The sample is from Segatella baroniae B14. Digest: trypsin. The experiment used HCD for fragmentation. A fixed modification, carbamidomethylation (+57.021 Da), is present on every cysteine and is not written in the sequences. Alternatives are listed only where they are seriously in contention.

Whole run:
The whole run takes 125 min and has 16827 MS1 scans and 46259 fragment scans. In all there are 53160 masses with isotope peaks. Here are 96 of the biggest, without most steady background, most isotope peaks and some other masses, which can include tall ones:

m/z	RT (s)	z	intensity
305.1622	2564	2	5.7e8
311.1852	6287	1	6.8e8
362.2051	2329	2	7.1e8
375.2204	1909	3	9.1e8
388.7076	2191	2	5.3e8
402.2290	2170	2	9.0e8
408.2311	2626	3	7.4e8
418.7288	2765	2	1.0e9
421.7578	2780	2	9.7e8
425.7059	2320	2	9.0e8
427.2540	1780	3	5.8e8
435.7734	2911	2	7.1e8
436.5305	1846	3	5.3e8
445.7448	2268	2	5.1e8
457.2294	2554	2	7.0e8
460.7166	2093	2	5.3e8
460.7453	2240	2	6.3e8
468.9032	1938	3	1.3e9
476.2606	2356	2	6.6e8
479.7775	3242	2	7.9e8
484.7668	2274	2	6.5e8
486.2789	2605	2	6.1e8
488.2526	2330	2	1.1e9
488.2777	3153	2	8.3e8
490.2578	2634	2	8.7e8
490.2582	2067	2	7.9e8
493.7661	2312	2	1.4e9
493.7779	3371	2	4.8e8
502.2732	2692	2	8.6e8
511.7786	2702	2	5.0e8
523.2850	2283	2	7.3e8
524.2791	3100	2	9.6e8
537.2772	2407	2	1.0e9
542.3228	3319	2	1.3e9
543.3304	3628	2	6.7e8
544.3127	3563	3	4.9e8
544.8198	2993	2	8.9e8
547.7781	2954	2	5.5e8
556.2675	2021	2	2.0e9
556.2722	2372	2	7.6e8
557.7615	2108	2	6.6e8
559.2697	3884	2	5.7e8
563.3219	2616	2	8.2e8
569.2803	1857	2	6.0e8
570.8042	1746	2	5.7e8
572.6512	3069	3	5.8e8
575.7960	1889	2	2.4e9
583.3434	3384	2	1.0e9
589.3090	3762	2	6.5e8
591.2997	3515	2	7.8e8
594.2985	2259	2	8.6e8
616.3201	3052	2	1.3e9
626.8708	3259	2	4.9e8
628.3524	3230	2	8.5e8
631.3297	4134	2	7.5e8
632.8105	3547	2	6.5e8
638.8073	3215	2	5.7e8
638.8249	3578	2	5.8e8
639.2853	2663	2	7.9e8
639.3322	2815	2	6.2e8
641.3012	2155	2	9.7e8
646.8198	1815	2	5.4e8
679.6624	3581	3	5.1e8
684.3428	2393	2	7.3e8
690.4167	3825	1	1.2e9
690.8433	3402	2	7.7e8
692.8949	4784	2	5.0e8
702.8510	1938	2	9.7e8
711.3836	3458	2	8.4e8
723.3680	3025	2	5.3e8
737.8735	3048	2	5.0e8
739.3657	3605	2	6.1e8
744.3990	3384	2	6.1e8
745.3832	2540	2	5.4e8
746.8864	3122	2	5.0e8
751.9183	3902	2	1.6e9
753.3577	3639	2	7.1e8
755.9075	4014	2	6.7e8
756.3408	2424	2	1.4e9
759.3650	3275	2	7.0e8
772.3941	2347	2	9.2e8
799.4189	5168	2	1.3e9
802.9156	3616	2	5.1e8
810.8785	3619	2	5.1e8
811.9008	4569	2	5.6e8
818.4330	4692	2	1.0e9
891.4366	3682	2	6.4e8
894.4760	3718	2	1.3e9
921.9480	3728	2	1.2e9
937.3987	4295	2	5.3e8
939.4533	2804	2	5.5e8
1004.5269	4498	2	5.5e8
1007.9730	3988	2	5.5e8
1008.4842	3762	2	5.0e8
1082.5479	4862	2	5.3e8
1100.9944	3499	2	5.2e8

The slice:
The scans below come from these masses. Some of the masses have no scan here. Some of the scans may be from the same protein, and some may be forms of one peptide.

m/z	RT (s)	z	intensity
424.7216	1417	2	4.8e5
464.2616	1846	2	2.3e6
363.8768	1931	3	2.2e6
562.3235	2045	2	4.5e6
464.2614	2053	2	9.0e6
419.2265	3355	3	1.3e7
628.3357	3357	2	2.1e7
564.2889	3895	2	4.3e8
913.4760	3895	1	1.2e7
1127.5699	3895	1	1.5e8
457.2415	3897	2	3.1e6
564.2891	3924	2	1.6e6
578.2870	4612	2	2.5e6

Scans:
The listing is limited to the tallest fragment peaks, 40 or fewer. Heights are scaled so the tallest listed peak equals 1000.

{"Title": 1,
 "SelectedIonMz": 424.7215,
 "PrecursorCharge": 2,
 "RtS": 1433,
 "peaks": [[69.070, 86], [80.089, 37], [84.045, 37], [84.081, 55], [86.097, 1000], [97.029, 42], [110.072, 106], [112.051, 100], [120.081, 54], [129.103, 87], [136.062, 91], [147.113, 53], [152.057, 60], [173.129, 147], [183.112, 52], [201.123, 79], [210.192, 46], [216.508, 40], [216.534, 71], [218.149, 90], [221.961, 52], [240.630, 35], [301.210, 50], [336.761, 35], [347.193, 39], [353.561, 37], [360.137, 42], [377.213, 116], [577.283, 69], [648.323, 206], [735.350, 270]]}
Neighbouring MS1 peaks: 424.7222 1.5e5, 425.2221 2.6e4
Peptide: ISATEEAK
Estimated probability: 99%
Source protein: Major outer membrane protein OmpA (PBR_1963, D8DWD3, Segatella baroniae)
Identified fragments:
- 86.097: imm L/I
- 735.350: y7+
- 648.323: y6+
- 173.129: a2+
- 218.149: y2+
- 129.103: y1-H2O+
- 201.123: b2+
- 577.283: y5+
- 84.081: imm K-NH3
- 147.113: y1+
- 183.112: b2-H2O+
- 360.137: internal TEE
- 347.193: y3+
- 84.045: imm E-H2O

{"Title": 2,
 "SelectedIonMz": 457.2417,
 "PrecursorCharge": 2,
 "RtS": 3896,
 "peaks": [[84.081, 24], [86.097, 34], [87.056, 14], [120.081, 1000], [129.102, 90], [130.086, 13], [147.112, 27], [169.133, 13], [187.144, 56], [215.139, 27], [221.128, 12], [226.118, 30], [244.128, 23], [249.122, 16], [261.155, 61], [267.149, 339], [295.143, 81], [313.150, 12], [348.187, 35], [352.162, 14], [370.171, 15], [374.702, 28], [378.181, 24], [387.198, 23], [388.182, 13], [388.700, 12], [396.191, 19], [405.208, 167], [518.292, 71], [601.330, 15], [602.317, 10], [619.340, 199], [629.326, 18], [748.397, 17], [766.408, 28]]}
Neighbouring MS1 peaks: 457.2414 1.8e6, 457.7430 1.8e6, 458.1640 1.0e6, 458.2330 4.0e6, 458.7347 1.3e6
Peptide: FFTIGSNK
Estimated probability: 99%
Source protein: Major outer membrane protein OmpA (PBR_1963, D8DWD3, Segatella baroniae)
Identified fragments:
- 120.081: imm F
- 267.149: a2+
- 619.340: y6+
- 405.208: y4+
- 129.102: y1-H2O+
- 295.143: b2+
- 518.292: y5+
- 261.155: y2+
- 187.144: internal TI-CO
- 348.187: y3+
- 86.097: imm L/I
- 766.408: y7+
- 374.702: y7-H2O++
- 147.112: y1+
- 215.139: internal TI
- 84.081: imm K-NH3
- 378.181: b3-H2O+
- 387.198: y4-H2O+
- 244.128: y2-NH3+
- 396.191: b3+
- 748.397: y7-H2O+
- 249.122: internal FT
- 601.330: y6-H2O+
- 87.056: imm N
- 130.086: y1-NH3+
- 388.182: y4-NH3+
- 221.128: internal FT-CO
- 602.317: y6-NH3+

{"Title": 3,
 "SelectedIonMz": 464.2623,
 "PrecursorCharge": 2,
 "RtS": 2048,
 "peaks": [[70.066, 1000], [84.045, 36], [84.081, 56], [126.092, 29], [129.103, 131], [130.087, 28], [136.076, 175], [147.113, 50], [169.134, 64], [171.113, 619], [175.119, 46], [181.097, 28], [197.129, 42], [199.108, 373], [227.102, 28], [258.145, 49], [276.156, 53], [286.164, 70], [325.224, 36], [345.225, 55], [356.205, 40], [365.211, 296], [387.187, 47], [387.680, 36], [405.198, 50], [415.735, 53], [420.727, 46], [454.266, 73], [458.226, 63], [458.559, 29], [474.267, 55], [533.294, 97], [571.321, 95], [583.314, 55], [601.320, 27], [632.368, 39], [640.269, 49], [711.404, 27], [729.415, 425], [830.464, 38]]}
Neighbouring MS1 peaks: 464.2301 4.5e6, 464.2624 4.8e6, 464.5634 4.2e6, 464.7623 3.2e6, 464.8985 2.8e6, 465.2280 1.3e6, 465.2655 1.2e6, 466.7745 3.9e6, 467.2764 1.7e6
Peptide: PTPVKEEK
Estimated probability: 99%
Source protein: Major outer membrane protein OmpA (PBR_1963, D8DWD3, Segatella baroniae)
Identified fragments:
- 70.066: imm P
- 171.113: a2+
- 729.415: y6+
- 199.108: b2+
- 365.211: y6++
- 129.103: y1-H2O+
- 533.294: y4+
- 454.266: internal PVKE
- 169.134: internal PV-CO
- 84.081: imm K-NH3
- 276.156: y2+
- 415.735: y7++
- 405.198: y3+
- 147.113: y1+
- 258.145: y2-H2O+
- 387.187: y3-H2O+
- 197.129: internal PV
- 356.205: y6-H2O++
- 632.368: y5+
- 830.464: y7+
- 325.224: internal PVK
- 84.045: imm E-H2O
- 181.097: b2-H2O+
- 130.087: y1-NH3+
- 711.404: y6-H2O+

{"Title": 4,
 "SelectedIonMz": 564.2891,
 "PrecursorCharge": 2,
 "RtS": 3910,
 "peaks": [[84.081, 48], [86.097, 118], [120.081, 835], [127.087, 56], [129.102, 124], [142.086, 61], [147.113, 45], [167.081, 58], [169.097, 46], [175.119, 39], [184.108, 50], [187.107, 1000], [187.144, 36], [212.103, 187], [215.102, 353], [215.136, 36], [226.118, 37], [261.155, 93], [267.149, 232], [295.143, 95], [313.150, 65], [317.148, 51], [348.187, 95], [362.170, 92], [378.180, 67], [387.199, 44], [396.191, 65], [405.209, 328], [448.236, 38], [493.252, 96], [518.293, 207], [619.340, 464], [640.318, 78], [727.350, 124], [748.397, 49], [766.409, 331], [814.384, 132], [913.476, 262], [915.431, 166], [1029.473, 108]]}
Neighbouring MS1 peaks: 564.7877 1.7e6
Against scan 2, this peptide measures about 214.09 Da heavier. The peaks in common include that scan's y1+, y2+, y3+, y4+, y5+, y6+ and y7+.
Peptide: DVFFTIGSNK
Estimated probability: 99%
Source protein: Major outer membrane protein OmpA (PBR_1963, D8DWD3, Segatella baroniae)
Identified fragments:
- 187.107: a2+
- 120.081: imm F
- 619.340: y6+
- 215.102: b2+
- 766.409: y7+
- 405.209: y4+
- 913.476: y8+
- 267.149: internal FF-CO
- 518.293: y5+
- 129.102: y1-H2O+
- 86.097: imm L/I
- 348.187: y3+
- 295.143: internal FF
- 261.155: y2+
- 362.170: b3+
- 378.180: internal FFT-H2O
- 396.191: internal FFT
- 748.397: y7-H2O+
- 84.081: imm K-NH3
- 147.113: y1+
- 387.199: y4-H2O+
- 448.236: y8-H2O++
- 215.136: internal TI
- 187.144: internal TI-CO

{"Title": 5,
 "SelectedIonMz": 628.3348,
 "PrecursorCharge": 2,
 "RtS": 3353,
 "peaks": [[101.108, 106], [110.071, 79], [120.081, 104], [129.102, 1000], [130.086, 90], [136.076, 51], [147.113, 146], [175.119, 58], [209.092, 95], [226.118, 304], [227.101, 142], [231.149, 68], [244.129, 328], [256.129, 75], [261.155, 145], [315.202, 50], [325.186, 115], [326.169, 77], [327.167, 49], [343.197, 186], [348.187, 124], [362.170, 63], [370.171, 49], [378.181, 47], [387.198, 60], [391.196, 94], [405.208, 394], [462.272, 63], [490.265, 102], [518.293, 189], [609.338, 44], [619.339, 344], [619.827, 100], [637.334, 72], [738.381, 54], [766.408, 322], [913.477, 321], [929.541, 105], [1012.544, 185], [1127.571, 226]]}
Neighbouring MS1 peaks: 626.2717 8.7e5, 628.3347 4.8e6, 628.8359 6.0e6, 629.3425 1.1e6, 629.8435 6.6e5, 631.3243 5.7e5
Against scan 4, the neutral mass is about 128.09 Da heavier. Recurring here: that scan's y1+, y2+, y3+, y4+, y5+, y6+, y7+ and y8+. Shifted by that mass: that scan's b2+ to 343.197 (b3+ here), b3+ to 490.265 (b4+ here).
Peptide: KDVFFTIGSNK
Estimated probability: 99%
Source protein: Major outer membrane protein OmpA (PBR_1963, D8DWD3, Segatella baroniae)
Identified fragments:
- 129.102: y1-H2O+
- 405.208: y4+
- 619.339: y6+
- 244.129: b2+
- 766.408: y7+
- 913.477: y8+
- 226.118: b2-H2O+
- 1127.571: y10+
- 518.293: y5+
- 343.197: b3+
- 1012.544: y9+
- 147.113: y1+
- 261.155: y2+
- 227.101: b2-NH3+
- 348.187: y3+
- 325.186: b3-H2O+
- 101.108: a1+
- 120.081: imm F
- 490.265: b4+
- 619.827: precursor-NH3++
- 130.086: y1-NH3+
- 326.169: b3-NH3+
- 637.334: b5+
- 462.272: a4+
- 362.170: internal DVF
- 387.198: y4-H2O+
- 738.381: b6+
- 315.202: a3+
- 609.338: a5+

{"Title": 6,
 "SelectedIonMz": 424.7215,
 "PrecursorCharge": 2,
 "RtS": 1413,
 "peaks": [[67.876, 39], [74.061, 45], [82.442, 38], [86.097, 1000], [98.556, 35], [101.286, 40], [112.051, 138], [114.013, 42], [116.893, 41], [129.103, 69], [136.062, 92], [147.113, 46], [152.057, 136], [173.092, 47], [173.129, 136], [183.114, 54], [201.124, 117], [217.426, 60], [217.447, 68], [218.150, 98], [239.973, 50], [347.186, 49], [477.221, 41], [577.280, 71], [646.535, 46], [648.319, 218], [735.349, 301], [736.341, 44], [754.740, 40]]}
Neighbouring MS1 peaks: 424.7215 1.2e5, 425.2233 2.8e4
The same precursor as scan 1 and at about the same time. The peaks in common include scan 1's b2+, y1+, y2+, y3+, y5+, y6+ and y7+.
Peptide: ISATEEAK
Estimated probability: 99%
Source protein: Major outer membrane protein OmpA (PBR_1963, D8DWD3, Segatella baroniae)
Identified fragments:
- 86.097: imm L/I
- 735.349: y7+
- 648.319: y6+
- 173.129: a2+
- 201.124: b2+
- 218.150: y2+
- 577.280: y5+
- 129.103: y1-H2O+
- 183.114: b2-H2O+
- 347.186: y3+
- 173.092: internal AT
- 147.113: y1+
- 74.061: imm T

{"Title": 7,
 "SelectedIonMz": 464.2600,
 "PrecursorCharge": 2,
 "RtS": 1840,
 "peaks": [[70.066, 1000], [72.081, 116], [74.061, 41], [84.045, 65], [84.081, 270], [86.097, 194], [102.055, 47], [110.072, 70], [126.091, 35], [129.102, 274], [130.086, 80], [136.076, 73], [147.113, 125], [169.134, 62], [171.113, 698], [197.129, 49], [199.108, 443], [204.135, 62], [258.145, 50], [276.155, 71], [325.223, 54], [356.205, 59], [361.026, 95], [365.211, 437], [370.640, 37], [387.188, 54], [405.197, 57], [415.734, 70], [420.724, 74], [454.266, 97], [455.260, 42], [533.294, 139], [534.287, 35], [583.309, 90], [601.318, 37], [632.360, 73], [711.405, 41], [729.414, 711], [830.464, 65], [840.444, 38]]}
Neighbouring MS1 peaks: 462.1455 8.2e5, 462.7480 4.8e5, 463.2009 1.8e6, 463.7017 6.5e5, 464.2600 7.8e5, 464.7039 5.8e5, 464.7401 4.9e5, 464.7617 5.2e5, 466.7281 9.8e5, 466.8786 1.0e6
The same precursor as scan 3, but 3 min earlier. The peaks in common include scan 3's y2+, y3+, y4+, y5+, y6+, y6++, y7+ and y7++.
Peptide: PTPVKEEK
Estimated probability: 99%
Source protein: Major outer membrane protein OmpA (PBR_1963, D8DWD3, Segatella baroniae)
Identified fragments:
- 70.066: imm P
- 729.414: y6+
- 171.113: a2+
- 199.108: b2+
- 365.211: y6++
- 129.102: y1-H2O+
- 84.081: imm K-NH3
- 533.294: y4+
- 147.113: y1+
- 72.081: imm V
- 454.266: internal PVKE
- 583.309: internal PVKEE
- 130.086: y1-NH3+
- 632.360: y5+
- 276.155: y2+
- 415.734: y7++
- 830.464: y7+
- 84.045: imm E-H2O
- 169.134: internal PV-CO
- 356.205: y6-H2O++
- 405.197: y3+
- 325.223: internal PVK
- 387.188: y3-H2O+
- 258.145: y2-H2O+
- 197.129: internal PV
- 102.055: imm E
- 455.260: precursor-H2O++
- 74.061: imm T
- 711.405: y6-H2O+

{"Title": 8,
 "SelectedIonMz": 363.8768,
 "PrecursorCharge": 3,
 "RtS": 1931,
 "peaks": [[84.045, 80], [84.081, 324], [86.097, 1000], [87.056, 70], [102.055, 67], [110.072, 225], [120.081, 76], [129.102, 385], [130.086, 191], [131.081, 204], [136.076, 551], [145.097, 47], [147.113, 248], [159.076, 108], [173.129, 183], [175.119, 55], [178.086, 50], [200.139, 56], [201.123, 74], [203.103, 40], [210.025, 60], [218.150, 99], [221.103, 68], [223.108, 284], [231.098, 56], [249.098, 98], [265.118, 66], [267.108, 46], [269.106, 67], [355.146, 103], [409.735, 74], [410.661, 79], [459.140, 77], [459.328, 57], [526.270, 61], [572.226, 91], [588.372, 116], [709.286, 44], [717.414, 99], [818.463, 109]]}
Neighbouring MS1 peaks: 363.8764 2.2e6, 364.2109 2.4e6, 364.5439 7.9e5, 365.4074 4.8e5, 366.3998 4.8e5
Relative to scan 1, the neutral mass is about 241.18 Da heavier. The peaks in common include that scan's b2+ and y1+. Shifted by that mass: that scan's y2+ to 459.328 (y4+ here), y3+ to 588.372 (y5+ here), y5+ to 818.463 (y7+ here).
Peptide: ISATEEAKIK
Estimated probability: 99%
Source protein: Major outer membrane protein OmpA (PBR_1963, D8DWD3, Segatella baroniae)
Identified fragments:
- 86.097: imm L/I
- 129.102: y1-H2O+
- 84.081: imm K-NH3
- 147.113: y1+
- 130.086: y1-NH3+
- 173.129: a2+
- 588.372: y5+
- 818.463: y7+
- 717.414: y6+
- 84.045: imm E-H2O
- 201.123: b2+
- 409.735: y7++
- 102.055: imm E
- 459.328: y4+

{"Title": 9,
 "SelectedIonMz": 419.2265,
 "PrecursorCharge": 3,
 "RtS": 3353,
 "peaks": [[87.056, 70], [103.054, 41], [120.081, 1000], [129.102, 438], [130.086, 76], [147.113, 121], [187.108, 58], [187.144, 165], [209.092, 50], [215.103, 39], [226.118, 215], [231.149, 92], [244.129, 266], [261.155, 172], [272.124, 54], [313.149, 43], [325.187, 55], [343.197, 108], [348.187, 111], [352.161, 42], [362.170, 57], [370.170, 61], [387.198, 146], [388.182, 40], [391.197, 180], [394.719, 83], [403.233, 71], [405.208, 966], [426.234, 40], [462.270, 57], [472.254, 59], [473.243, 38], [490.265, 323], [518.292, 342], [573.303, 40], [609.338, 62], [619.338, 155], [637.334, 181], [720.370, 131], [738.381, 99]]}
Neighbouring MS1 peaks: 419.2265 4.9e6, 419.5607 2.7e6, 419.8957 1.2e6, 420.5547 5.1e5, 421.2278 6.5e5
The same neutral mass as scan 5, at another charge and at about the same time. Recurring here: that scan's b5+, b6+, y1+, y2+, y3+, y4+, y5+ and y6+.
Peptide: KDVFFTIGSNK
Estimated probability: 99%
Source protein: Major outer membrane protein OmpA (PBR_1963, D8DWD3, Segatella baroniae)
Identified fragments:
- 120.081: imm F
- 405.208: y4+
- 129.102: y1-H2O+
- 518.292: y5+
- 490.265: b4+
- 244.129: b2+
- 226.118: b2-H2O+
- 637.334: b5+
- 261.155: y2+
- 619.338: y6+
- 387.198: y4-H2O+
- 720.370: b6-H2O+
- 147.113: y1+
- 348.187: y3+
- 343.197: b3+
- 738.381: b6+
- 130.086: y1-NH3+
- 87.056: imm N
- 609.338: a5+
- 472.254: b4-H2O+
- 187.108: internal DV-CO
- 462.270: a4+
- 362.170: internal DVF
- 325.187: b3-H2O+
- 388.182: y4-NH3+
- 426.234: b7++
- 215.103: internal DV
- 473.243: b4-NH3+

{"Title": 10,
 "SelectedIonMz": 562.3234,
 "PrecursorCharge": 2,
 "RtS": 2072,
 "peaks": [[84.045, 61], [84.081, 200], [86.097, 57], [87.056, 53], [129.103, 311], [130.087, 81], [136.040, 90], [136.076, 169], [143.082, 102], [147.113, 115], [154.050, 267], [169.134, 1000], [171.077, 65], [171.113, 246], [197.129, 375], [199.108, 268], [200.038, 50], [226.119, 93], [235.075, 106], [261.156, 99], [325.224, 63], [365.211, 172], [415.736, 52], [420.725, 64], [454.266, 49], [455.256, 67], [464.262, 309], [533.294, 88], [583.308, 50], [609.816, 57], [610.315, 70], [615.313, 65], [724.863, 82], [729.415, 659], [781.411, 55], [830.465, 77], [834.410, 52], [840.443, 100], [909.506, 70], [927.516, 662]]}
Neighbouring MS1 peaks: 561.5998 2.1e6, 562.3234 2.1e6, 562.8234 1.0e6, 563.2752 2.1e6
Relative to scan 3, this peptide measures about 196.12 Da heavier. Shared peaks include scan 3's y1+, y4+, y6+, y6++, y7+ and y7++.
Peptide: PVPTPVKEEK
Estimated probability: 99%
Source protein: Major outer membrane protein OmpA (PBR_1963, D8DWD3, Segatella baroniae)
Identified fragments:
- 169.134: a2+
- 927.516: y8+
- 729.415: y6+
- 197.129: b2+
- 129.103: y1-H2O+
- 464.262: y8++
- 199.108: internal PT
- 171.113: internal PT-CO
- 84.081: imm K-NH3
- 365.211: y6++
- 147.113: y1+
- 533.294: y4+
- 130.087: y1-NH3+
- 830.465: y7+
- 909.506: y8-H2O+
- 455.256: y8-H2O++
- 325.224: internal PVK
- 84.045: imm E-H2O
- 415.736: y7++
- 583.308: internal PVKEE
- 454.266: internal PVKE

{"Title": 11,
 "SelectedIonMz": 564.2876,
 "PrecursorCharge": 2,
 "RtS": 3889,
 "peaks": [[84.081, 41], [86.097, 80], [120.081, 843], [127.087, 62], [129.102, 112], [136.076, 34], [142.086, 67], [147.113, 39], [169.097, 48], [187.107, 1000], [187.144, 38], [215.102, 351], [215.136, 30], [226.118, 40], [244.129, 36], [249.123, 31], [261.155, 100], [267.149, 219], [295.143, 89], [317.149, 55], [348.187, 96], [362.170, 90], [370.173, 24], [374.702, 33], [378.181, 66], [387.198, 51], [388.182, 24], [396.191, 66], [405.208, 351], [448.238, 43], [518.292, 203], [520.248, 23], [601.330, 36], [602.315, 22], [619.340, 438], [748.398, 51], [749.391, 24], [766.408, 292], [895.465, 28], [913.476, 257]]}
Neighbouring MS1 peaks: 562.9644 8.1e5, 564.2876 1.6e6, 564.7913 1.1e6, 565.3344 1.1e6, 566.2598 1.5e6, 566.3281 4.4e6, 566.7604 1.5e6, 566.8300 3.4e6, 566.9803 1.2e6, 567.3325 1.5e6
Same precursor as scan 4 and at about the same time. Shared peaks include that scan's y1+, y2+, y3+, y4+, y5+, y6+, y7+ and y8+.
Peptide: DVFFTIGSNK
Estimated probability: 99%
Source protein: Major outer membrane protein OmpA (PBR_1963, D8DWD3, Segatella baroniae)
Identified fragments:
- 187.107: a2+
- 120.081: imm F
- 619.340: y6+
- 215.102: b2+
- 405.208: y4+
- 766.408: y7+
- 913.476: y8+
- 267.149: internal FF-CO
- 518.292: y5+
- 129.102: y1-H2O+
- 261.155: y2+
- 348.187: y3+
- 362.170: b3+
- 295.143: internal FF
- 86.097: imm L/I
- 378.181: internal FFT-H2O
- 396.191: internal FFT
- 387.198: y4-H2O+
- 748.398: y7-H2O+
- 448.238: y8-H2O++
- 84.081: imm K-NH3
- 147.113: y1+
- 187.144: internal TI-CO
- 244.129: y2-NH3+
- 601.330: y6-H2O+
- 374.702: y7-H2O++
- 249.123: internal FT
- 215.136: internal TI
- 895.465: y8-H2O+
- 388.182: y4-NH3+
- 602.315: y6-NH3+

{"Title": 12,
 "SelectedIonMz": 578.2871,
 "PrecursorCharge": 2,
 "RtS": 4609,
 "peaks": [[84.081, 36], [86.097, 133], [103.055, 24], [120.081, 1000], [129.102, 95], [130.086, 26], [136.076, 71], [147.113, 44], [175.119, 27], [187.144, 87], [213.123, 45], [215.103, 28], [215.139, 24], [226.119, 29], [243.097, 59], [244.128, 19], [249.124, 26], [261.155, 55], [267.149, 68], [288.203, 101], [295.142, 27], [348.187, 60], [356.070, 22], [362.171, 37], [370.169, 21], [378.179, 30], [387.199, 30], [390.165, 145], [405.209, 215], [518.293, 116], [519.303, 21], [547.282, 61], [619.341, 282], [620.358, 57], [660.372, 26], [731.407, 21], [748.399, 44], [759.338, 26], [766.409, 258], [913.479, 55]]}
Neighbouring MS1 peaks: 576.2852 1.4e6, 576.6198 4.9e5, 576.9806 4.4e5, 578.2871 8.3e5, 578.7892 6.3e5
Against scan 4, the neutral mass is about 28.00 Da heavier. Shared peaks include scan 4's y1+, y2+, y3+, y4+, y5+, y6+, y7+ and y8+. Moved by the same mass: that scan's b2+ to 243.097, b3+ to 390.165.
Peptide: [Formyl]-DVFFTIGSNK
Estimated probability: 85%
Source protein: Major outer membrane protein OmpA (PBR_1963, D8DWD3, Segatella baroniae)
Identified fragments:
- 120.081: imm F
- 619.341: y6+
- 766.409: y7+
- 405.209: y4+
- 390.165: b3+
- 86.097: imm L/I
- 518.293: y5+
- 129.102: y1-H2O+
- 187.144: internal TI-CO
- 267.149: internal FF-CO
- 348.187: y3+
- 243.097: b2+
- 913.479: y8+
- 261.155: y2+
- 147.113: y1+
- 748.399: y7-H2O+
- 362.171: a3+
- 84.081: imm K-NH3
- 387.199: y4-H2O+
- 215.103: a2+
- 295.142: internal FF
- 130.086: y1-NH3+
- 249.124: internal FT
- 215.139: internal TI
- 244.128: y2-NH3+

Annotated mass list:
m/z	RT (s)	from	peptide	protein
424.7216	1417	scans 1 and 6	ISATEEAK	Major outer membrane protein OmpA (D8DWD3)
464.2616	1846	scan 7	PTPVKEEK	Major outer membrane protein OmpA (D8DWD3)
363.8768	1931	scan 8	ISATEEAKIK	Major outer membrane protein OmpA (D8DWD3)
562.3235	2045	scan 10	PVPTPVKEEK	Major outer membrane protein OmpA (D8DWD3)
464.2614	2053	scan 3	PTPVKEEK	Major outer membrane protein OmpA (D8DWD3)
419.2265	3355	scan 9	KDVFFTIGSNK	Major outer membrane protein OmpA (D8DWD3)
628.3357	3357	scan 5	KDVFFTIGSNK	Major outer membrane protein OmpA (D8DWD3)
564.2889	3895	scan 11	DVFFTIGSNK	Major outer membrane protein OmpA (D8DWD3)
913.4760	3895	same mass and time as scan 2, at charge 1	FFTIGSNK	Major outer membrane protein OmpA (D8DWD3)
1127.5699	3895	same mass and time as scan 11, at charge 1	DVFFTIGSNK	Major outer membrane protein OmpA (D8DWD3)
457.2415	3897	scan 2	FFTIGSNK	Major outer membrane protein OmpA (D8DWD3)
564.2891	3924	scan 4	DVFFTIGSNK	Major outer membrane protein OmpA (D8DWD3)
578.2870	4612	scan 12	[Formyl]-DVFFTIGSNK	Major outer membrane protein OmpA (D8DWD3)

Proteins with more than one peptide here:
- Scans 1, 2, 3, 4, 5, 6, 7, 8, 9, 10, 11 and 12: 7 peptides of Major outer membrane protein OmpA (PBR_1963, D8DWD3, Segatella baroniae). These scans cover residues 255-264 and 271-291 of its 373 residues.